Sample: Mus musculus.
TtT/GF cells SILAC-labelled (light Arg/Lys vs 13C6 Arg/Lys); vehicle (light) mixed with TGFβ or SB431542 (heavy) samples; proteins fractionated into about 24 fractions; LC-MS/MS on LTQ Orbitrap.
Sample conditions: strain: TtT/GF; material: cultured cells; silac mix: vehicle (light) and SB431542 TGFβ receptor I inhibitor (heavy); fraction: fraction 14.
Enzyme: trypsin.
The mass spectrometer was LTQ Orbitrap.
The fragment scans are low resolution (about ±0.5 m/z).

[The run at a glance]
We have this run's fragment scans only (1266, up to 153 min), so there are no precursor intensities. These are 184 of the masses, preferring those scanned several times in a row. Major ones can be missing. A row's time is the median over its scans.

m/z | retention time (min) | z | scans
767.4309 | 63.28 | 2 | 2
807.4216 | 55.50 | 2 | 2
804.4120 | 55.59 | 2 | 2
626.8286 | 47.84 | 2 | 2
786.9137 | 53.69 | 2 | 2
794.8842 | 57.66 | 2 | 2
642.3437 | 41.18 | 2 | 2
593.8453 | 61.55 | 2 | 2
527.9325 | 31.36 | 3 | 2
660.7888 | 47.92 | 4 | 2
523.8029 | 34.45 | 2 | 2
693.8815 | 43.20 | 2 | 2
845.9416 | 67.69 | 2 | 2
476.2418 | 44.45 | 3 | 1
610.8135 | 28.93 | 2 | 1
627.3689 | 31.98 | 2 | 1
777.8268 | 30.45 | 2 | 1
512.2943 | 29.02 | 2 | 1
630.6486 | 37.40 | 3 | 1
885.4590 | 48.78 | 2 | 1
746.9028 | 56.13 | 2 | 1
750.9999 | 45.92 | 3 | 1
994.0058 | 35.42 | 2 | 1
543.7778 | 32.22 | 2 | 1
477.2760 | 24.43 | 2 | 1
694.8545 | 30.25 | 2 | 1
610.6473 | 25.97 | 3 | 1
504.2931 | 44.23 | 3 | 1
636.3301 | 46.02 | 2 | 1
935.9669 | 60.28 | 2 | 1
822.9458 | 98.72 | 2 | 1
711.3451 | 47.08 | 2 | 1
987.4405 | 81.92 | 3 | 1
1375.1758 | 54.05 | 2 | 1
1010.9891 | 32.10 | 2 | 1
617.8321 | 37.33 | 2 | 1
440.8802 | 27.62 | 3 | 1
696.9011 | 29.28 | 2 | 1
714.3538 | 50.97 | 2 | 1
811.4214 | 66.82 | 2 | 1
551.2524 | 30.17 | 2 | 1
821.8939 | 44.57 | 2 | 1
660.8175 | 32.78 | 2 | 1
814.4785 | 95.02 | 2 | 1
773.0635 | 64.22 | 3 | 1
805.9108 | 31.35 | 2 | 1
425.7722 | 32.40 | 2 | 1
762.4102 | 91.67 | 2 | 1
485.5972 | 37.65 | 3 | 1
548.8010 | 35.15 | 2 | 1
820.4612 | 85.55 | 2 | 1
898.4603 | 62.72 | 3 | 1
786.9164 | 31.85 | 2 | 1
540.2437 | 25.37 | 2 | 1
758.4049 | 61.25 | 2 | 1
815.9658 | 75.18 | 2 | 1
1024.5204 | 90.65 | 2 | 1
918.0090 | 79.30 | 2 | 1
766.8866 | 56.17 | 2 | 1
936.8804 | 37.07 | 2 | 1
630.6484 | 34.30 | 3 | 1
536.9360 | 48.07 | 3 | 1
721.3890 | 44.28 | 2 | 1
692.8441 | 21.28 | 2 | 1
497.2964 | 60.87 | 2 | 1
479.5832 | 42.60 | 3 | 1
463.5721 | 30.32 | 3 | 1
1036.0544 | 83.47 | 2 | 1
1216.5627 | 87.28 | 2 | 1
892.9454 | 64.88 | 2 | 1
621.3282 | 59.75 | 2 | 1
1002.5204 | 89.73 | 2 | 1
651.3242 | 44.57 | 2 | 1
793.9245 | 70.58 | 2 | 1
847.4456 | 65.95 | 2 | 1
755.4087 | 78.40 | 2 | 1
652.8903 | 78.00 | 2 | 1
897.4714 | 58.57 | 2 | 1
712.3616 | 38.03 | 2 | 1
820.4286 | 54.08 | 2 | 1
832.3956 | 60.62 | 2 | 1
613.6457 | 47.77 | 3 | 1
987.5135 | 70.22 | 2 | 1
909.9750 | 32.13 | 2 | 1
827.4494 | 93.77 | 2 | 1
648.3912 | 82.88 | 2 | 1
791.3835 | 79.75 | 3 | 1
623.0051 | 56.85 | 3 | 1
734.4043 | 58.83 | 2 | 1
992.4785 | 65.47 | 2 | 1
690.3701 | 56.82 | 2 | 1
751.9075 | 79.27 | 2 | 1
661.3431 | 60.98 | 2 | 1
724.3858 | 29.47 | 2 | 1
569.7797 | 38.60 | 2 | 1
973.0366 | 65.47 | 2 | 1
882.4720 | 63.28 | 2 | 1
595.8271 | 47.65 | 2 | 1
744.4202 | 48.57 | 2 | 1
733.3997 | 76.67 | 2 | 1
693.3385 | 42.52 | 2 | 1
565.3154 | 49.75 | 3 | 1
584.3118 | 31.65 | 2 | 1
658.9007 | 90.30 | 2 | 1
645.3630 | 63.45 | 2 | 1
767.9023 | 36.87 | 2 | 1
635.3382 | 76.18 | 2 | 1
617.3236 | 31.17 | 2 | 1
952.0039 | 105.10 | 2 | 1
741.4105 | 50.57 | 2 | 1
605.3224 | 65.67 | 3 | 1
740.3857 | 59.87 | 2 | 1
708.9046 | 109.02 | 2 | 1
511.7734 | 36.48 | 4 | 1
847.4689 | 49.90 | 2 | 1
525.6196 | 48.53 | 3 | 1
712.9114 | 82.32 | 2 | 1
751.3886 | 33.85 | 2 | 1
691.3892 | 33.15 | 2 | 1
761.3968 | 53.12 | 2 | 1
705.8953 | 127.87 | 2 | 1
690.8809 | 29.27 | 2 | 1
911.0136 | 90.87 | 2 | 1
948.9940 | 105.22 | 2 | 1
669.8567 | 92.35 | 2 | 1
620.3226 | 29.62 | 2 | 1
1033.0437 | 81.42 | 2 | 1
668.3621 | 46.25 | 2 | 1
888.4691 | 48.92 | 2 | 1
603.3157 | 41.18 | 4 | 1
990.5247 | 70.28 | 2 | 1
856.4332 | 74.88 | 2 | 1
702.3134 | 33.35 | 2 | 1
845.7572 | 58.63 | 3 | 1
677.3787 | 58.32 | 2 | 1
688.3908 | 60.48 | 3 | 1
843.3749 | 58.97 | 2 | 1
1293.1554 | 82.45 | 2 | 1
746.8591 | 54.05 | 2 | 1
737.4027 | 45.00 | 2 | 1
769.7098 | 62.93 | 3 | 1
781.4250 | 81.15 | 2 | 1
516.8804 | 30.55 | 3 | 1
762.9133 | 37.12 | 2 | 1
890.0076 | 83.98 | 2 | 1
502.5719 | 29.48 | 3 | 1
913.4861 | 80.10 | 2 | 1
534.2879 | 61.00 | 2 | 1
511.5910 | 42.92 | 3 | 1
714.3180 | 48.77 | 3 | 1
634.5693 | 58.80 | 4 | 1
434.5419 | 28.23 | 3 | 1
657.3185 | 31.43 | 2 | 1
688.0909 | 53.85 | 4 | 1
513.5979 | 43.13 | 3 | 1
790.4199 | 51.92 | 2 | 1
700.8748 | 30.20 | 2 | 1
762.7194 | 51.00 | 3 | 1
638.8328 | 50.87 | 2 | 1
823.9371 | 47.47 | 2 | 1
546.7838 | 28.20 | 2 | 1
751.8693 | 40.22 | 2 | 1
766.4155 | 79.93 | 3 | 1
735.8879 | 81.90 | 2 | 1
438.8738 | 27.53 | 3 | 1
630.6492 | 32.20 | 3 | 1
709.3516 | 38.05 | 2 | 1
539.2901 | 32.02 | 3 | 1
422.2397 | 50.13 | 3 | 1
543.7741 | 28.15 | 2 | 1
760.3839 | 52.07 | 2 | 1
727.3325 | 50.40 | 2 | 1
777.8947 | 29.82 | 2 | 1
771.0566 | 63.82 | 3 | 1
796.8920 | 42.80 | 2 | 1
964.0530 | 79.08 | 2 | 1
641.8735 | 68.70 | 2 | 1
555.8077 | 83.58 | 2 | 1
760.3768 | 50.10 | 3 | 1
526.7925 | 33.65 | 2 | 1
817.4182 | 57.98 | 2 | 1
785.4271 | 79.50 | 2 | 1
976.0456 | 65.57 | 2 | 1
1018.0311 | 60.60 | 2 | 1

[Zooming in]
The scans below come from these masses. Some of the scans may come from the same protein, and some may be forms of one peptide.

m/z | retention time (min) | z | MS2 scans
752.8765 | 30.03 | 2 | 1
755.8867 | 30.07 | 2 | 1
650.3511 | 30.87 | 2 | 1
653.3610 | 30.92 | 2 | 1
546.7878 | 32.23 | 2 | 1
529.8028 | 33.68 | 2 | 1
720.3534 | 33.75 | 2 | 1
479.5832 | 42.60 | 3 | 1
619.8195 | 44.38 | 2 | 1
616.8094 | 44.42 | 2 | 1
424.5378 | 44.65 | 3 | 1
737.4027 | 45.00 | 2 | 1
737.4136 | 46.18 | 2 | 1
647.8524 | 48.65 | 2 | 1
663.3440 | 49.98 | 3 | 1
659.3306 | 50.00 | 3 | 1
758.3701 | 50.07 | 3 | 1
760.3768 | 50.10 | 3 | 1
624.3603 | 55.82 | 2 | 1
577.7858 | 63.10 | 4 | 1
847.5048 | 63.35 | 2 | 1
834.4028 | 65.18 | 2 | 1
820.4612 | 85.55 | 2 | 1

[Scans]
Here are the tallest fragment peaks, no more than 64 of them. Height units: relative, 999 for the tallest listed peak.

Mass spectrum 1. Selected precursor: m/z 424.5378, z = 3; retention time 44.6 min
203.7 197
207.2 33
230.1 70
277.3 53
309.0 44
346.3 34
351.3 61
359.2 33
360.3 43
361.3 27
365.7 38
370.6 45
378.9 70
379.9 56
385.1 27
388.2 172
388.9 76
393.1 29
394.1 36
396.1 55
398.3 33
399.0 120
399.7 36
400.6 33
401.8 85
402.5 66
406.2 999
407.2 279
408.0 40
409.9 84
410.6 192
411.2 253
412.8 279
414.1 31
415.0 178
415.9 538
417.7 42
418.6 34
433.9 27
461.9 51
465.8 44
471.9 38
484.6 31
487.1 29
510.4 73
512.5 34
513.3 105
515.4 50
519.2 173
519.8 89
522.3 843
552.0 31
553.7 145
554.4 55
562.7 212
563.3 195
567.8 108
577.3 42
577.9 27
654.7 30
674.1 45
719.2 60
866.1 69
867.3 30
Shortlist:
- FSDHMTFPQR(+6) (confidence 0.99)
Source protein: UDP-glucuronosyltransferase 1A6 (Ugt1a6, Q64435)
Ions assigned:
y3+ 406.2
y3+ M+1 407.2
y9++ 562.7
y3++ 203.7
y8++ 519.2
y3-H2O+ 388.2
b6+ 719.2
a2+ 207.2
b4+ 487.1

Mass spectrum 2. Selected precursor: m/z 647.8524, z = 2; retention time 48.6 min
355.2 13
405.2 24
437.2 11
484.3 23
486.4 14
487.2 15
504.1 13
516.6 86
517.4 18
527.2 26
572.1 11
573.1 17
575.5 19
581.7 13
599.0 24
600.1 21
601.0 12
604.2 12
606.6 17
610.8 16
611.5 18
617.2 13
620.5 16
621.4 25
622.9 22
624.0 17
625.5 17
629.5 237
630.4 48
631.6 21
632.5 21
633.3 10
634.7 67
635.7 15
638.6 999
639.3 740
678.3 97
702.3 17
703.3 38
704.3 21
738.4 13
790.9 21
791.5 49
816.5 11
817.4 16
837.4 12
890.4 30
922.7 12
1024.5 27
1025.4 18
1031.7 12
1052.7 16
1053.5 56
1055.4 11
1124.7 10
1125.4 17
Shortlist:
- QLYVLGHEAMK(+6) (confidence 0.99)
Source protein: Ubiquitin-like modifier-activating enzyme 1 (Uba1, Q02053) (or a close relative)
Ions assigned:
p-H2O++ 638.6
y6+ 678.3
y9+ 1053.5
y7+ 791.5
y8+ 890.4
y9++ 527.2
y5+ 621.4
b3+ 405.2
y4+ 484.3

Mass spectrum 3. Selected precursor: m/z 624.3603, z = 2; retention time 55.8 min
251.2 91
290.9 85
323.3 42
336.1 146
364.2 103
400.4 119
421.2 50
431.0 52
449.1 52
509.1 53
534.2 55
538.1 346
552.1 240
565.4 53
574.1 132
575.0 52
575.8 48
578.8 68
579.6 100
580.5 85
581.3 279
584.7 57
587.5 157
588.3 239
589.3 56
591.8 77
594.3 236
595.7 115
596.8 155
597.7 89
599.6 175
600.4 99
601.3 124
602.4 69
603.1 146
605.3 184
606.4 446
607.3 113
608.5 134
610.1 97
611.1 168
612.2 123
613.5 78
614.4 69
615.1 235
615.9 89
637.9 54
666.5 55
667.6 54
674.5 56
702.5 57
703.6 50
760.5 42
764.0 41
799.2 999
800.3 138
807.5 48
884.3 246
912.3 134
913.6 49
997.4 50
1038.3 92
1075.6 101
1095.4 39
Shortlist:
- TAYLPHELLGK(+6) (confidence 0.99)
Source protein: Small ribosomal subunit protein mS29 (Dap3, Q9ER88)
Ions assigned:
y7+ 799.2
y9++ 538.1
p-H2O++ 615.1
b3+ 336.1
y7+ M+1 800.3
y8+ 912.3
y7++ 400.4
y9+ 1075.6
b9+ 1038.3
b4+ 449.1
b4-H2O+ 431.0
a4+ 421.2
b10+ 1095.4

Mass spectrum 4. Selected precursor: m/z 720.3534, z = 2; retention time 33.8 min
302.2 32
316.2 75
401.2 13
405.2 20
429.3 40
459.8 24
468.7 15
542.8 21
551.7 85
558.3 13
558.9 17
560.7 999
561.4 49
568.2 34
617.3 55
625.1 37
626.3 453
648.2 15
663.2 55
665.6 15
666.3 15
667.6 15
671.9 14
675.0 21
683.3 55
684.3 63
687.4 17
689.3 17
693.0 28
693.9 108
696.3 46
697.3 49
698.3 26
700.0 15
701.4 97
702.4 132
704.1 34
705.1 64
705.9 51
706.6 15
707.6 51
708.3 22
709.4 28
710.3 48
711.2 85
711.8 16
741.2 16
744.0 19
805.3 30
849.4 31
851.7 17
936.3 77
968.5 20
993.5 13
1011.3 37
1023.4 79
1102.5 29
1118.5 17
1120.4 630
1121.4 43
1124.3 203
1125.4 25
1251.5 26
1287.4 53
Shortlist:
- STMPSSEGPHIYK(+6) (confidence 0.99)
Source protein: Delta-sarcoglycan (Sgcd, P82347)
Ions assigned:
y10++ 560.7
y10+ 1120.4
y11++ 626.3
b11+ 1124.3
p-H2O++ 711.2
y10-H2O++ 551.7
y9+ 1023.4
y8+ 936.3
y2+ 316.2
y5+ 663.2
b12+ 1287.4
y10+ M+1 1121.4
y3+ 429.3
b10+ 1011.3
y7+ 849.4
y10-H2O+ 1102.5
y11+ 1251.5
b11+ M+1 1125.4

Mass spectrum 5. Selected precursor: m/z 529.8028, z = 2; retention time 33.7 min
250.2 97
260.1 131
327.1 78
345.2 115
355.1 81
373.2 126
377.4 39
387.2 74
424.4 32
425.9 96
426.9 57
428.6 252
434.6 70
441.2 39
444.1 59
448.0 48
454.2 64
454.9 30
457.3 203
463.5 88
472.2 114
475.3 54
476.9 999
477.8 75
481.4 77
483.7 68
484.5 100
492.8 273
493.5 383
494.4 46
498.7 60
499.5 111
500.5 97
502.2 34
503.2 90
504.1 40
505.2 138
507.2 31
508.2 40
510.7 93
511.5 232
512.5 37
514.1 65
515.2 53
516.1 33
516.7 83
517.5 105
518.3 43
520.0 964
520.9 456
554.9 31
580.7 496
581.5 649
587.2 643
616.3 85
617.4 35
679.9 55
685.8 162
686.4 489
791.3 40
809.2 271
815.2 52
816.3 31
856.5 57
Shortlist:
- SDGLVSIHPK(+6) (confidence 0.99)
Source protein: ATP-dependent DNA/RNA helicase DHX36 (Dhx36, Q8VHK9)
Ions assigned:
y5+ 587.2
y6+ 686.4
b3+ 260.1
b4+ 373.2
a4+ 345.2
b5+ 472.2
y2+ 250.2
b4-H2O+ 355.1
y3+ 387.2
b5-H2O+ 454.2
y8+ 856.5

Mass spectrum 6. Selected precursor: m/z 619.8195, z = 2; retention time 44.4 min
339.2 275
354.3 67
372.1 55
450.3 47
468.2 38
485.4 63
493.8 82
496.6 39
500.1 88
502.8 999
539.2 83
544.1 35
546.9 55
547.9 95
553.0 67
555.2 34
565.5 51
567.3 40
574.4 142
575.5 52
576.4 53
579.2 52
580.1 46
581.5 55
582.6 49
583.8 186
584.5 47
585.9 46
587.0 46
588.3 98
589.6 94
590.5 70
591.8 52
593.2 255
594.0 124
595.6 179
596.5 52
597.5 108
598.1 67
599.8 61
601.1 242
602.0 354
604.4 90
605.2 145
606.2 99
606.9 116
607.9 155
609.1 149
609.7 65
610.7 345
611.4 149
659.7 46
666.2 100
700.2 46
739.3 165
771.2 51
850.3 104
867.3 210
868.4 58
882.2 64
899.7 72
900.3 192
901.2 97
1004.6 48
Shortlist:
- SFHQSLAEWK(+6) (confidence 0.99)
Source protein: Sodium/potassium-transporting ATPase subunit beta-3 (Atp1b3, P97370)
Ions assigned:
y8++ 502.8
p-H2O++ 610.7
y2+ 339.2
y7+ 867.3
b8+ 900.3
y6+ 739.3
y7-NH3+ 850.3
b8+ M+1 901.2
b4+ 500.1
y4+ 539.2
b8-H2O+ 882.2
y7+ M+1 868.4
b3+ 372.1
b7+ 771.2
y8+ 1004.6
b6+ 700.2
y3+ 468.2

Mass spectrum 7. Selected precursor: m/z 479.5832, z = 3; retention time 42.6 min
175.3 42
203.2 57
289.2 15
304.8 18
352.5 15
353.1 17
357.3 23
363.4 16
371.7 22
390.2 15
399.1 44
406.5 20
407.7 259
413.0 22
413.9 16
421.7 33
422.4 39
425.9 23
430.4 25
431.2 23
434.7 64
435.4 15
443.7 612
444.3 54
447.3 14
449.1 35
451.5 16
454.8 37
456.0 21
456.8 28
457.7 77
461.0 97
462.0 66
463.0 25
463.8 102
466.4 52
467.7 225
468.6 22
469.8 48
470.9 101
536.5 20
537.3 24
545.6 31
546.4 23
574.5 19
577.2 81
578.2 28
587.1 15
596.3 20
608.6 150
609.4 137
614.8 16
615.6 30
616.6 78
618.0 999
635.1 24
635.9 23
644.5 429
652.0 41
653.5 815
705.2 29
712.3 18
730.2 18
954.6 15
Shortlist:
- MASGHTFQPDLVK(+6) (confidence 0.95)
Source protein: Acetoacetyl-CoA synthetase (Aacs, Q9D2R0)
Ions assigned:
y11++ 618.0
y12++ 653.5
y12-H2O++ 644.5
y5+ 577.2
b2+ 203.2
y5+ M+1 578.2

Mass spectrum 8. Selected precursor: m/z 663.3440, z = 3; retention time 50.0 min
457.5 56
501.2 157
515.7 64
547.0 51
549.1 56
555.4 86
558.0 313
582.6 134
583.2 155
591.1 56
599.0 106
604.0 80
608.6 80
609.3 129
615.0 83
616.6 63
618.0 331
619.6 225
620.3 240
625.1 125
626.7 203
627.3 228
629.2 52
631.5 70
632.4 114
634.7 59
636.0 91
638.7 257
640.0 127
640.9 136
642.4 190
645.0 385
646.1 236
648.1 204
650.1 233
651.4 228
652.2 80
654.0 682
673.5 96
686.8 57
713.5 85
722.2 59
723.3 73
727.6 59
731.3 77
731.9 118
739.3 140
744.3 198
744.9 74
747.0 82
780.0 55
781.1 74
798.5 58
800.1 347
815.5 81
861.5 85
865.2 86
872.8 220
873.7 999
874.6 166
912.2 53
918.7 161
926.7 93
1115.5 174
Shortlist:
- LQFHNVK(+6)PEC(cam)LDAYNK(+6) (confidence 0.99)
Source protein: Protein NipSnap homolog 2 (Nipsnap2, O55126)
Ions assigned:
y14++ 873.7
y13++ 800.1
y9++ 558.0
b12++ 744.3
y9+ 1115.5
b15++ 918.7
y4+ 501.2
y14+++ 583.2
b6+ 739.3
y12++ 731.9
b14++ 861.5
b11++ 686.8
b13++ 780.0

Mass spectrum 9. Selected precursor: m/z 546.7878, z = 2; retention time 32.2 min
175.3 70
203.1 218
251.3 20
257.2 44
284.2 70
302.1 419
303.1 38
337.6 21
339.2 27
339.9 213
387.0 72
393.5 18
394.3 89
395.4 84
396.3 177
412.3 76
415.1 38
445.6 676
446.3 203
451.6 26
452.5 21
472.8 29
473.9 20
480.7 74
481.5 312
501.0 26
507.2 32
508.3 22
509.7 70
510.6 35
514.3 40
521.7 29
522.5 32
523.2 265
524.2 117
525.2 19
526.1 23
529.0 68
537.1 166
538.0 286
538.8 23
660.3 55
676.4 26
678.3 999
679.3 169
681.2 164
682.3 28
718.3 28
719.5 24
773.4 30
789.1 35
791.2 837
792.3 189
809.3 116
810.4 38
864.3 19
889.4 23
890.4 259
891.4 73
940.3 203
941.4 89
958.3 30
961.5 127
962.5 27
Shortlist:
- MAVLHEQMK(+6) (confidence 0.99)
Source protein: Nuclear autoantigenic sperm protein (Nasp, Q99MD9)
Ions assigned:
y5+ 678.3
y6+ 791.2
y7++ 445.6
b3+ 302.1
y8++ 481.5
p-H2O++ 538.0
y4-H2O+ 523.2
y7+ 890.4
b2+ 203.1
y5++ 339.9
b8+ 940.3
y6++ or b7-H2O++ 396.3
y5+ M+1 679.3
b6+ 681.2
y8+ 961.5
y4-H2O+ M+1 524.2
b7+ 809.3
b8+ M+1 941.4
y3+ 412.3
y7+ M+1 891.4
y5-H2O+ 660.3
b4+ 415.1
b7+ M+1 810.4
y6-H2O+ 773.4
b6+ M+1 682.3
y8+ M+1 962.5

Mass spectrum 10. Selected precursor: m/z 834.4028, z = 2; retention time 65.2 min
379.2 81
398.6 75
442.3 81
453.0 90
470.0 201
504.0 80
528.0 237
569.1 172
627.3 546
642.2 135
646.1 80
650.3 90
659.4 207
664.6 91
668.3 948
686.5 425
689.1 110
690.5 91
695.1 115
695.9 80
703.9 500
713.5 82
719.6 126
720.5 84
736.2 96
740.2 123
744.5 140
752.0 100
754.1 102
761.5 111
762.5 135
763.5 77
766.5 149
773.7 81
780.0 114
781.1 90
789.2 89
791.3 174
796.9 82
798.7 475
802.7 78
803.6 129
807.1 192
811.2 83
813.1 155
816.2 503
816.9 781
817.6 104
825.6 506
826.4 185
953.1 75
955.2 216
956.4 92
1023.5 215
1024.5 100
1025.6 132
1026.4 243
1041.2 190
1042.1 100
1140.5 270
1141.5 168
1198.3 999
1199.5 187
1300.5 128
Shortlist:
- FNAHGDANTIVC(cam)NTK(+6) (confidence 0.99)
Source protein: Galectin-1 (Lgals1, P16045)
Ions assigned:
y11+ 1198.3
y12++ 668.3
y5+ 627.3
p-H2O++ 825.6
y13++ 703.9
b11+ 1140.5
y9+ 1026.4
y4+ 528.0
y8+ 955.2
b4+ 470.0
b10+ 1041.2
y11+ M+1 1199.5
b6+ 642.2
b12+ 1300.5
y6+ 740.2
b7-H2O+ 695.1
b10+ M+1 1042.1
y8+ M+1 956.4
b4-NH3+ 453.0

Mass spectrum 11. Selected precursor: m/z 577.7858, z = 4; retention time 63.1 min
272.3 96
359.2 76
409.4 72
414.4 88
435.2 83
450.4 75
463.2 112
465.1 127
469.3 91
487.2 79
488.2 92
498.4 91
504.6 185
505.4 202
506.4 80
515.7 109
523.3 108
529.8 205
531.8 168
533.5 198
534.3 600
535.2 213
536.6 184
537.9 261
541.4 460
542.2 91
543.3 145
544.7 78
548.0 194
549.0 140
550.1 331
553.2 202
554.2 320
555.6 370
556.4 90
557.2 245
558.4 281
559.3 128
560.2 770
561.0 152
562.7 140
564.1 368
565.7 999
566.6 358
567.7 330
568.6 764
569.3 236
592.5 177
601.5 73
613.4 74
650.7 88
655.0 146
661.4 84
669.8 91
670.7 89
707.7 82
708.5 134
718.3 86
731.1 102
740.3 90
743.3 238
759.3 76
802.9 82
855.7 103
Shortlist: no confident match

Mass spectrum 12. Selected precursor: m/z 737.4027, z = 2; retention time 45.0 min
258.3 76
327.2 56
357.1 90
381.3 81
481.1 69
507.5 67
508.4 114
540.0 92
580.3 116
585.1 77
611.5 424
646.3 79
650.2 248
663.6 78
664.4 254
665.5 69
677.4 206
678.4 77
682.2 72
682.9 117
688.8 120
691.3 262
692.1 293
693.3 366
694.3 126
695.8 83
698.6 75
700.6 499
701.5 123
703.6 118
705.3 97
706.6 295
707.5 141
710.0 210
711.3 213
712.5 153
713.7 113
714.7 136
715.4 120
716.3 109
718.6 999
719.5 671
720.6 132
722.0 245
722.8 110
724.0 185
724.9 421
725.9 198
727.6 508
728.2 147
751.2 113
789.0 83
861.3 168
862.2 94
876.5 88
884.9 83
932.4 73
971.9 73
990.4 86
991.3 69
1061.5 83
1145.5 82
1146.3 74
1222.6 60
Shortlist:
- SYR(+6)AEIAHNVSSK(+6) (confidence 0.30)
Source protein: Putative large ribosomal subunit protein eL32' (Rpl32-ps, P17932), if the peptide is right
Ions assigned:
y6+ 677.4
y8+ 861.3
p-H2O++ 728.2
y8+ M+1 862.2
y5+ 540.0
y9+ 990.4
y10+ 1061.5
y6+ M+1 678.4
a5+ 585.1
y9+ M+1 991.3
y3+ 327.2

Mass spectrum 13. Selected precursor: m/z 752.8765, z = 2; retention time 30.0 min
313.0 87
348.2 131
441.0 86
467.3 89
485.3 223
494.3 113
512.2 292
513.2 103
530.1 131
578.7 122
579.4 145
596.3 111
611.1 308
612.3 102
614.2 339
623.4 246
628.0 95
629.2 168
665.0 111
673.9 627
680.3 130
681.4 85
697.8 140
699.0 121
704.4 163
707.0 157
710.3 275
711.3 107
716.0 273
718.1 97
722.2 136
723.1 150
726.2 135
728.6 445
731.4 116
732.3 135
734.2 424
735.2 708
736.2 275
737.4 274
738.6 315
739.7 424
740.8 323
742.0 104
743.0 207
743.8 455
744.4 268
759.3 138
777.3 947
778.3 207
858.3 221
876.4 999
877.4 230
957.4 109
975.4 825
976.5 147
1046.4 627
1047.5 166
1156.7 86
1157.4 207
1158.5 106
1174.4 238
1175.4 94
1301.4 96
Shortlist:
- SATAQAVVYEHGSGK (confidence 0.99)
Source protein: Small ribosomal subunit protein uS9m (Mrps9, Q9D7N3)
Ions assigned:
y8+ 876.4
y7+ 777.3
y9+ 975.4
y13++ 673.9
y10+ 1046.4
p-H2O++ 743.8
y6+ 614.2
b6-H2O+ 512.2
b8-H2O+ 710.3
y12++ 623.4
y11+ 1174.4
y8+ M+1 877.4
y5+ 485.3
y8-H2O+ 858.3
y7+ M+1 778.3
b11+ 1157.4
b7+ 629.2
y10+ M+1 1047.5
y9+ M+1 976.5
y7-H2O+ 759.3
b6+ 530.1
y4+ 348.2
y9-H2O+ 957.4
b11+ M+1 1158.5
y11+ M+1 1175.4
b4-H2O+ 313.0

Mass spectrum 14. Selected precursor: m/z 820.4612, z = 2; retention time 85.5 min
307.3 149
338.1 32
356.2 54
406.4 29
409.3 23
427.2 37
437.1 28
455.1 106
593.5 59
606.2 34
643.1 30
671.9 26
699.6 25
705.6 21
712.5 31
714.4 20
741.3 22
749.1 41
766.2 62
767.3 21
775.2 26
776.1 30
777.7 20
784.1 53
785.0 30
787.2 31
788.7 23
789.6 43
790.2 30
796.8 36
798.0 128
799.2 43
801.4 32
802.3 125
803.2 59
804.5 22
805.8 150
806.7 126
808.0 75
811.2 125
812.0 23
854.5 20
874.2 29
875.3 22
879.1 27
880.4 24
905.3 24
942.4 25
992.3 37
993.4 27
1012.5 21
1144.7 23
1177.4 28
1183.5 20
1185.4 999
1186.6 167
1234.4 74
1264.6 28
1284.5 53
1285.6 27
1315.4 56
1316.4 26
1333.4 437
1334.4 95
Shortlist:
- ELLVPLTSSMYVPGK(+6) (confidence 0.99)
Source protein: Prefoldin subunit 5 (Pfdn5, Q9WU28)
Ions assigned:
y11+ 1185.4
b12+ 1333.4
y11+ M+1 1186.6
y3+ 307.3
p-H2O++ 811.2
b4+ 455.1
b12+ M+1 1334.4
b11+ 1234.4
b7+ 766.2
b3+ 356.2
y12+ 1284.5
a4+ 427.2
b3-H2O+ 338.1
y7+ 787.2
y8+ 874.2
b4-H2O+ 437.1
y12+ M+1 1285.6
b7+ M+1 767.3

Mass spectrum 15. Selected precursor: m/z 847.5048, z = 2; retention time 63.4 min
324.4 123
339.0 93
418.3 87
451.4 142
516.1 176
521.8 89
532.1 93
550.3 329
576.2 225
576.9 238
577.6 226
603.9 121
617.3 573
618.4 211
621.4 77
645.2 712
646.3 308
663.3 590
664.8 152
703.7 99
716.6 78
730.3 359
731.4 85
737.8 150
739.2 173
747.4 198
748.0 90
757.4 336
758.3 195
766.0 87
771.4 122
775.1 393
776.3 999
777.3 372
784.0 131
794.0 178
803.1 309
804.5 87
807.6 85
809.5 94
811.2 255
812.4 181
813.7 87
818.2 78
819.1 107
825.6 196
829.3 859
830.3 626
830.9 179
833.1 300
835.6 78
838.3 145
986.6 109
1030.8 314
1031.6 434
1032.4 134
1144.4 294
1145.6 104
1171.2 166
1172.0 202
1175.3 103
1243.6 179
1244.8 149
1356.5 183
Shortlist:
- ISHLVLPVQPENTLK(+6) (confidence 0.99)
Source protein: Torsin-1A-interacting protein 1 (Tor1aip1, Q921T2)
Ions assigned:
b6-H2O+ 645.2
b6+ 663.3
y9+ 1031.6
b5+ 550.3
b6-H2O+ M+1 646.3
y10+ 1144.4
y13++ 747.4
y12+ 1356.5
y11+ 1243.6
y11+ M+1 1244.8
p-H2O++ 838.3
b4+ 451.4
y9+ M+1 1032.4
b5-H2O+ 532.1
y7++ 418.3
y7-NH3+ 818.2
y7+ 835.6

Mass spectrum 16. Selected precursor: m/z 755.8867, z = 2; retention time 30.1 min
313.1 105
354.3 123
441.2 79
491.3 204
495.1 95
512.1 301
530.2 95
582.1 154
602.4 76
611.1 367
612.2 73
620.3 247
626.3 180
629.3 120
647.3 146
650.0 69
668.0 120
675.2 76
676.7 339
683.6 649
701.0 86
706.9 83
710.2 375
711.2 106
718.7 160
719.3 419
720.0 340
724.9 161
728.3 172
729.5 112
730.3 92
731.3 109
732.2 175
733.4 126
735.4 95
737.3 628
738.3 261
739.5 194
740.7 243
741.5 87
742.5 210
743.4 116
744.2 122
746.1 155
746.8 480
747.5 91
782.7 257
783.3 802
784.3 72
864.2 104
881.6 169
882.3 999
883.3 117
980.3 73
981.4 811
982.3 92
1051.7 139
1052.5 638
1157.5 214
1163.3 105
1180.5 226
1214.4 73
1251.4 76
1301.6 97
Against scan 13, this peptide measures about 6.02 Da heavier. Recurring here: that scan's b6+, b7+ and b11+. Shifted by that mass: scan 13's y5+ to 491.3, y6+ to 620.3, y7+ to 783.3, y8+ to 882.3, y9+ to 981.4.
Shortlist:
- SATAQAVVYEHGSGK(+6) (confidence 0.99)
Source protein: Small ribosomal subunit protein uS9m (Mrps9, Q9D7N3)
Ions assigned:
y8+ 882.3
y9+ 981.4
y7+ 783.3
y10+ 1052.5
p-H2O++ 746.8
y13++ 676.7
y6+ 620.3
y11+ 1180.5
b11+ 1157.5
y5+ 491.3
y12++ 626.3
b8+ 728.3
b7+ 629.3
y8+ M+1 883.3
b4-H2O+ 313.1
b13+ 1301.6
b6+ 530.2
y9+ M+1 982.3
b5-H2O+ 441.2
y12+ 1251.4
y6-H2O+ 602.4
b12+ 1214.4
y7+ M+1 784.3

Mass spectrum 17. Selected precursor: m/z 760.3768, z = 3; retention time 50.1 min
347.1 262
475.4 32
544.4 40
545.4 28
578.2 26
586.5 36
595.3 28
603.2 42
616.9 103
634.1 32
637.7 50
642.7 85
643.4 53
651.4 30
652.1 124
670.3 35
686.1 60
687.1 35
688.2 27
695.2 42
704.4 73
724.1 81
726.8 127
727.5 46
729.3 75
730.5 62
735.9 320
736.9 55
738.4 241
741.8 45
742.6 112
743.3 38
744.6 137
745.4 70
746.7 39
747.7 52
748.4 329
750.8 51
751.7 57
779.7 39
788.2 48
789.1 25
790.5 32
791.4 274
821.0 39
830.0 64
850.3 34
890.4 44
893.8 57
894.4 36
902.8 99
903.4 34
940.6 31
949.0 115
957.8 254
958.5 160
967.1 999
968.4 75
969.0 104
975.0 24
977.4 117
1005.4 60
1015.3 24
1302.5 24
Shortlist:
- METTHSFGNPSISVSTQQPPK(+6) (confidence 0.99)
Source protein: Lipoma-preferred partner homolog (Lpp, Q8BFW7)
Ions assigned:
b18++ 967.1
b14-H2O++ 735.9
y7+ 791.4
y3+ 347.1
b18-H2O++ 957.8
b14++ 744.6
b12++ 652.1
y9+ 977.4
b17++ 902.8
b12-H2O++ 642.7
y6+ 704.4
b9+ 1005.4
y8+ 890.4
y5+ 603.2
y4+ 475.4
b11++ 595.3
b12+ 1302.5

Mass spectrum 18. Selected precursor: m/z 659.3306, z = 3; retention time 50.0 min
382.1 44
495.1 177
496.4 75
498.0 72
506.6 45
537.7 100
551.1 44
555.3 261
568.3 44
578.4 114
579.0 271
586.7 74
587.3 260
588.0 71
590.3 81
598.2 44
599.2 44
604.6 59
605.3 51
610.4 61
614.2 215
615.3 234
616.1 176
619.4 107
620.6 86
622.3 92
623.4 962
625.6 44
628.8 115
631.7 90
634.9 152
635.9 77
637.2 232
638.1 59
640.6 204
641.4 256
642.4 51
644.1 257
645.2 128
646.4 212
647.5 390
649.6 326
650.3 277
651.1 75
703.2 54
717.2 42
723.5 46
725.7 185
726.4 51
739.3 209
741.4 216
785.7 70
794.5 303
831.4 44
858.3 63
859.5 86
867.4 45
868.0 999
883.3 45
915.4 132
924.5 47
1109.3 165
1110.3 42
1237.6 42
Against scan 8, this peptide measures about 12.04 Da lighter. Recurring here: scan 8's b6+. Shifted by that mass, divided by the ion's charge: scan 8's y12++ to 725.7, y13++ to 794.5, y14++ to 868.0, y14+++ to 579.0.
Shortlist:
- LQFHNVKPEC(cam)LDAYNK (confidence 0.99)
Source protein: Protein NipSnap homolog 2 (Nipsnap2, O55126)
Ions assigned:
y14++ 868.0
y13++ 794.5
y14+++ 579.0
y9++ 555.3
b12++ 741.4
b6+ 739.3
y12++ 725.7
y4+ 495.1
y9+ 1109.3
b15++ 915.4
y10++ 619.4
b14++ 858.3
b7+ 867.4
y8++ 506.6
y7+ 883.3
y9+ M+1 1110.3
y10+ 1237.6

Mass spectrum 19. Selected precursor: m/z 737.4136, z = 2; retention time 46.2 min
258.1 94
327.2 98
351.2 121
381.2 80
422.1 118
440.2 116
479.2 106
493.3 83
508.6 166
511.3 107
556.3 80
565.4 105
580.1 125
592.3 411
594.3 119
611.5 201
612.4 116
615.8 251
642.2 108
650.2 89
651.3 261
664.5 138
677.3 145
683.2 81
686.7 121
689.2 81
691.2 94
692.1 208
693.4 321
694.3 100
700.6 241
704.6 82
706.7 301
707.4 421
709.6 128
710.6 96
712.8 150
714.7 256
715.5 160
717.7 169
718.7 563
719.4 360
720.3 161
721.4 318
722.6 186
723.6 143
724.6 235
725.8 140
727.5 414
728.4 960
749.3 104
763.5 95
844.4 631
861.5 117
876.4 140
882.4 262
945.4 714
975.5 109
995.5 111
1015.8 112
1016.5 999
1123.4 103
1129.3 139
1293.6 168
Shortlist:
- TAATIATHDLQAVR(+6) (confidence 0.99)
Source protein: Leucine-rich repeat-containing protein 47 (Lrrc47, Q505F5)
Ions assigned:
y9+ 1016.5
p-H2O++ 728.4
y8+ 945.4
y7+ 844.4
y6+ 707.4
y5+ 592.3
b9+ 882.4
y12++ 651.3
y11++ 615.8
b13+ 1293.6
y3+ 351.2
b5-H2O+ 440.2
b10+ 995.5
b6-H2O+ 511.3
y4+ 479.2
y10++ 565.4
b8-H2O+ 749.3
b11+ 1123.4
b4-H2O+ 327.2

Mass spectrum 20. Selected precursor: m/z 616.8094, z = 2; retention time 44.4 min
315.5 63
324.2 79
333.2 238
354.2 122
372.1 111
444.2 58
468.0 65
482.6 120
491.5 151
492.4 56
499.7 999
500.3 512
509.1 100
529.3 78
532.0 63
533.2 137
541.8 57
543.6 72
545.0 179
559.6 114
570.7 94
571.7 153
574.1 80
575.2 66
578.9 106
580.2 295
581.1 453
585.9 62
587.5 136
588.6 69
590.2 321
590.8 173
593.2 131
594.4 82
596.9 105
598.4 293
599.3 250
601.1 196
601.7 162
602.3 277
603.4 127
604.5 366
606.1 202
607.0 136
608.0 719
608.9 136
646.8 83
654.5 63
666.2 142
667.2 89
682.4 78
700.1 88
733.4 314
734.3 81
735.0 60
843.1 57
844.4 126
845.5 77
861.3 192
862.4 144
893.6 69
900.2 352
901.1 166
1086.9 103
Against scan 6, this peptide measures about 6.02 Da lighter. Shared peaks include scan 6's b3+, b4+, b6+ and b8+. Moved by the same mass, divided by the ion's charge: scan 6's y2+ to 333.2, y4+ to 533.2, y6+ to 733.4, y7+ to 861.3, y8++ to 499.7.
Shortlist:
- SFHQSLAEWK (confidence 0.99)
Source protein: Sodium/potassium-transporting ATPase subunit beta-3 (Atp1b3, P97370)
Ions assigned:
y8++ 499.7
p-H2O++ 608.0
b4+ 500.3
b8+ 900.2
y6+ 733.4
y2+ 333.2
y7+ 861.3
b8+ M+1 901.1
y4+ 533.2
y7-NH3+ 844.4
b3+ 372.1
b6+ 700.1
y6+ M+1 734.3
b6-H2O+ 682.4
y7-NH3+ M+1 845.5
y3-H2O+ 444.2

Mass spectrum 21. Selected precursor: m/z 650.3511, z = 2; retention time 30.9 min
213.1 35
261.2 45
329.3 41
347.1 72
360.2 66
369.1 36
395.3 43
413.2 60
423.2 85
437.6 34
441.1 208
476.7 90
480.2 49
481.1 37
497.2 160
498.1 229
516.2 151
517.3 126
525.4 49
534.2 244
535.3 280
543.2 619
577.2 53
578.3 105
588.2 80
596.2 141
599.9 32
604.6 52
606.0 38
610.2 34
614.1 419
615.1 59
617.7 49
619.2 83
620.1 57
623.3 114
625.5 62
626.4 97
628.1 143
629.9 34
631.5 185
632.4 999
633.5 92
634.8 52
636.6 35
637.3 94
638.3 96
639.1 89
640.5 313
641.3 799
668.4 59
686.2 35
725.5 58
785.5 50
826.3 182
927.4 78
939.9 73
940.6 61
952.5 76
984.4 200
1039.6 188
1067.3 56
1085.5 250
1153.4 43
Shortlist:
- TLTGTTEVHVNK (confidence 0.99)
Source protein: Collagen alpha-3(VI) chain (Col6a3, E9PWQ3)
Ions assigned:
p-H2O++ 641.3
y10++ 543.2
y10+ 1085.5
y10-H2O++ 534.2
y9+ 984.4
b10+ 1039.6
y7+ 826.3
y4+ 497.2
y5+ 596.2
y5-H2O+ 578.3
y8+ 927.4
y3+ 360.2
y4-NH3+ 480.2
y2+ 261.2
b11+ 1153.4
b7-H2O+ 686.2
y11++ 599.9

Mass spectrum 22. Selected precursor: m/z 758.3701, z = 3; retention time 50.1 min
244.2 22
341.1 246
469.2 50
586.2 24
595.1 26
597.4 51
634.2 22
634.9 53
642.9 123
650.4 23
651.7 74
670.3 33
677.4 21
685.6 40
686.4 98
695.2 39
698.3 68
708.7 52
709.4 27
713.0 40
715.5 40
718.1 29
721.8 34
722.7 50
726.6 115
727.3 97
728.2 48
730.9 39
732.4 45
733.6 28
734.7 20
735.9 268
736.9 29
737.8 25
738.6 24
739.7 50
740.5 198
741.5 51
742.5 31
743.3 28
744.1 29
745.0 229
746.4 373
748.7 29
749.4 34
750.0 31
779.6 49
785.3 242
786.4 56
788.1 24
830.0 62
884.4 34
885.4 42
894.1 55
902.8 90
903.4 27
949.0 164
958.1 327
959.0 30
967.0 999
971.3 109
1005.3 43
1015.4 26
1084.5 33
Relative to scan 17, the neutral mass is about 6.02 Da lighter. The peaks in common include scan 17's b9+, b11++, b12++, b14++, b17++ and b18++. Shifted by that mass: scan 17's y3+ to 341.1, y4+ to 469.2, y5+ to 597.4, y6+ to 698.3, y7+ to 785.3.
Shortlist:
- METTHSFGNPSISVSTQQPPK (confidence 0.99)
Source protein: Lipoma-preferred partner homolog (Lpp, Q8BFW7)
Ions assigned:
b18++ 967.0
b18-H2O++ 958.1
b14-H2O++ 735.9
y3+ 341.1
y7+ 785.3
b14++ 745.0
b12-H2O++ 642.9
y9+ 971.3
b13-H2O++ 686.4
b17++ 902.8
b12++ 651.7
y6+ 698.3
y7+ M+1 786.4
y12++ 634.9
y5+ 597.4
y4+ 469.2
b9+ 1005.3
b13++ 695.2
y8+ 884.4
b19++ 1015.4
b11++ 595.1
y2+ 244.2

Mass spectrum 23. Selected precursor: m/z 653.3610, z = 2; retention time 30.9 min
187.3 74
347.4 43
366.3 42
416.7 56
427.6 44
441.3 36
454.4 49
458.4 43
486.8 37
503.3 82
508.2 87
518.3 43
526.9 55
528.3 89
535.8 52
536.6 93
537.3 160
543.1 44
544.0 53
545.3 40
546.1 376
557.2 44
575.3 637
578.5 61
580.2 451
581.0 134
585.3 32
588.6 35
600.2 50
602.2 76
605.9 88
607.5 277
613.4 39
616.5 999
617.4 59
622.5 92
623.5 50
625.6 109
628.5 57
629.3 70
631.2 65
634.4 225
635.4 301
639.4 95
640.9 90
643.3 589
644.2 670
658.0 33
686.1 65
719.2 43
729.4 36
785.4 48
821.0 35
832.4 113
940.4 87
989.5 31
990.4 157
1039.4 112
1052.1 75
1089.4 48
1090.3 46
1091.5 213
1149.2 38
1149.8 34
Relative to scan 21, this peptide measures about 6.02 Da heavier. Shared peaks include scan 21's b10+. Moved by the same mass: scan 21's y4+ to 503.3, y5+ to 602.2, y7+ to 832.4, y9+ to 990.4, y10+ to 1091.5.
Shortlist:
- TLTGTTEVHVNK(+6) (confidence 0.99)
Source protein: Collagen alpha-3(VI) chain (Col6a3, E9PWQ3)
Ions assigned:
p-H2O++ 644.2
b6+ 575.3
y10++ 546.1
y10+ 1091.5
y10-H2O++ 537.3
y9+ 990.4
y7+ 832.4
b10+ 1039.4
b9+ 940.4
y4+ 503.3
y5+ 602.2
y7++ 416.7
b8-H2O+ 785.4
b6-H2O+ 557.2
y5-NH3+ 585.3

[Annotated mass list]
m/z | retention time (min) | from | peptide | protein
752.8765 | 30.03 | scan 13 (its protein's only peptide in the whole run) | SATAQAVVYEHGSGK | Mrps9 (rests on one peptide)
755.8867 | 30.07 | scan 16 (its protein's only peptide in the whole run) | SATAQAVVYEHGSGK(+6) | Mrps9 (rests on one peptide)
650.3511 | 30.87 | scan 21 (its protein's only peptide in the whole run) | TLTGTTEVHVNK | Col6a3 (rests on one peptide)
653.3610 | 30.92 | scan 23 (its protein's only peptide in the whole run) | TLTGTTEVHVNK(+6) | Col6a3 (rests on one peptide)
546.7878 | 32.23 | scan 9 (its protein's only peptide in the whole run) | MAVLHEQMK(+6) | Nasp (rests on one peptide)
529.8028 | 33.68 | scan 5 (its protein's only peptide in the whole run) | SDGLVSIHPK(+6) | Dhx36 (rests on one peptide)
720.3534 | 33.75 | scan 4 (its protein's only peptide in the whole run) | STMPSSEGPHIYK(+6) | Sgcd (rests on one peptide)
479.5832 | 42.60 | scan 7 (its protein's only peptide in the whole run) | MASGHTFQPDLVK(+6) | Aacs (rests on one peptide)
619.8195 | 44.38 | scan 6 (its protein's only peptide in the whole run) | SFHQSLAEWK(+6) | Atp1b3 (rests on one peptide)
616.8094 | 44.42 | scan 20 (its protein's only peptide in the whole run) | SFHQSLAEWK | Atp1b3 (rests on one peptide)
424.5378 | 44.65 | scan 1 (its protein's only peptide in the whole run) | FSDHMTFPQR(+6) | Ugt1a6 (rests on one peptide)
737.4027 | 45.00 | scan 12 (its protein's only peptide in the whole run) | SYR(+6)AEIAHNVSSK(+6) (only a guess) | Rpl32-ps, if the peptide is right (rests on one peptide)
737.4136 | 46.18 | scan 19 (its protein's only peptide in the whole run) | TAATIATHDLQAVR(+6) | Lrrc47 (rests on one peptide)
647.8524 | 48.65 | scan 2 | QLYVLGHEAMK(+6) | Uba1 (or a close relative)
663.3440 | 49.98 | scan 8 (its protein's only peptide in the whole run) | LQFHNVK(+6)PEC(cam)LDAYNK(+6) | Nipsnap2 (rests on one peptide)
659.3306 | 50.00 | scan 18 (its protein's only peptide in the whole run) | LQFHNVKPEC(cam)LDAYNK | Nipsnap2 (rests on one peptide)
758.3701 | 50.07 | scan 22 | METTHSFGNPSISVSTQQPPK | Lpp
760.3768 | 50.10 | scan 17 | METTHSFGNPSISVSTQQPPK(+6) | Lpp
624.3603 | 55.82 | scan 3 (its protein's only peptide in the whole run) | TAYLPHELLGK(+6) | Dap3 (rests on one peptide)
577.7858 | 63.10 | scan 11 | unassigned | -
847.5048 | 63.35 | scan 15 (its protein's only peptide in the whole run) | ISHLVLPVQPENTLK(+6) | Tor1aip1 (rests on one peptide)
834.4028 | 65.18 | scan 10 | FNAHGDANTIVC(cam)NTK(+6) | Lgals1
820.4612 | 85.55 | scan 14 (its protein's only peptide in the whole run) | ELLVPLTSSMYVPGK(+6) | Pfdn5 (rests on one peptide)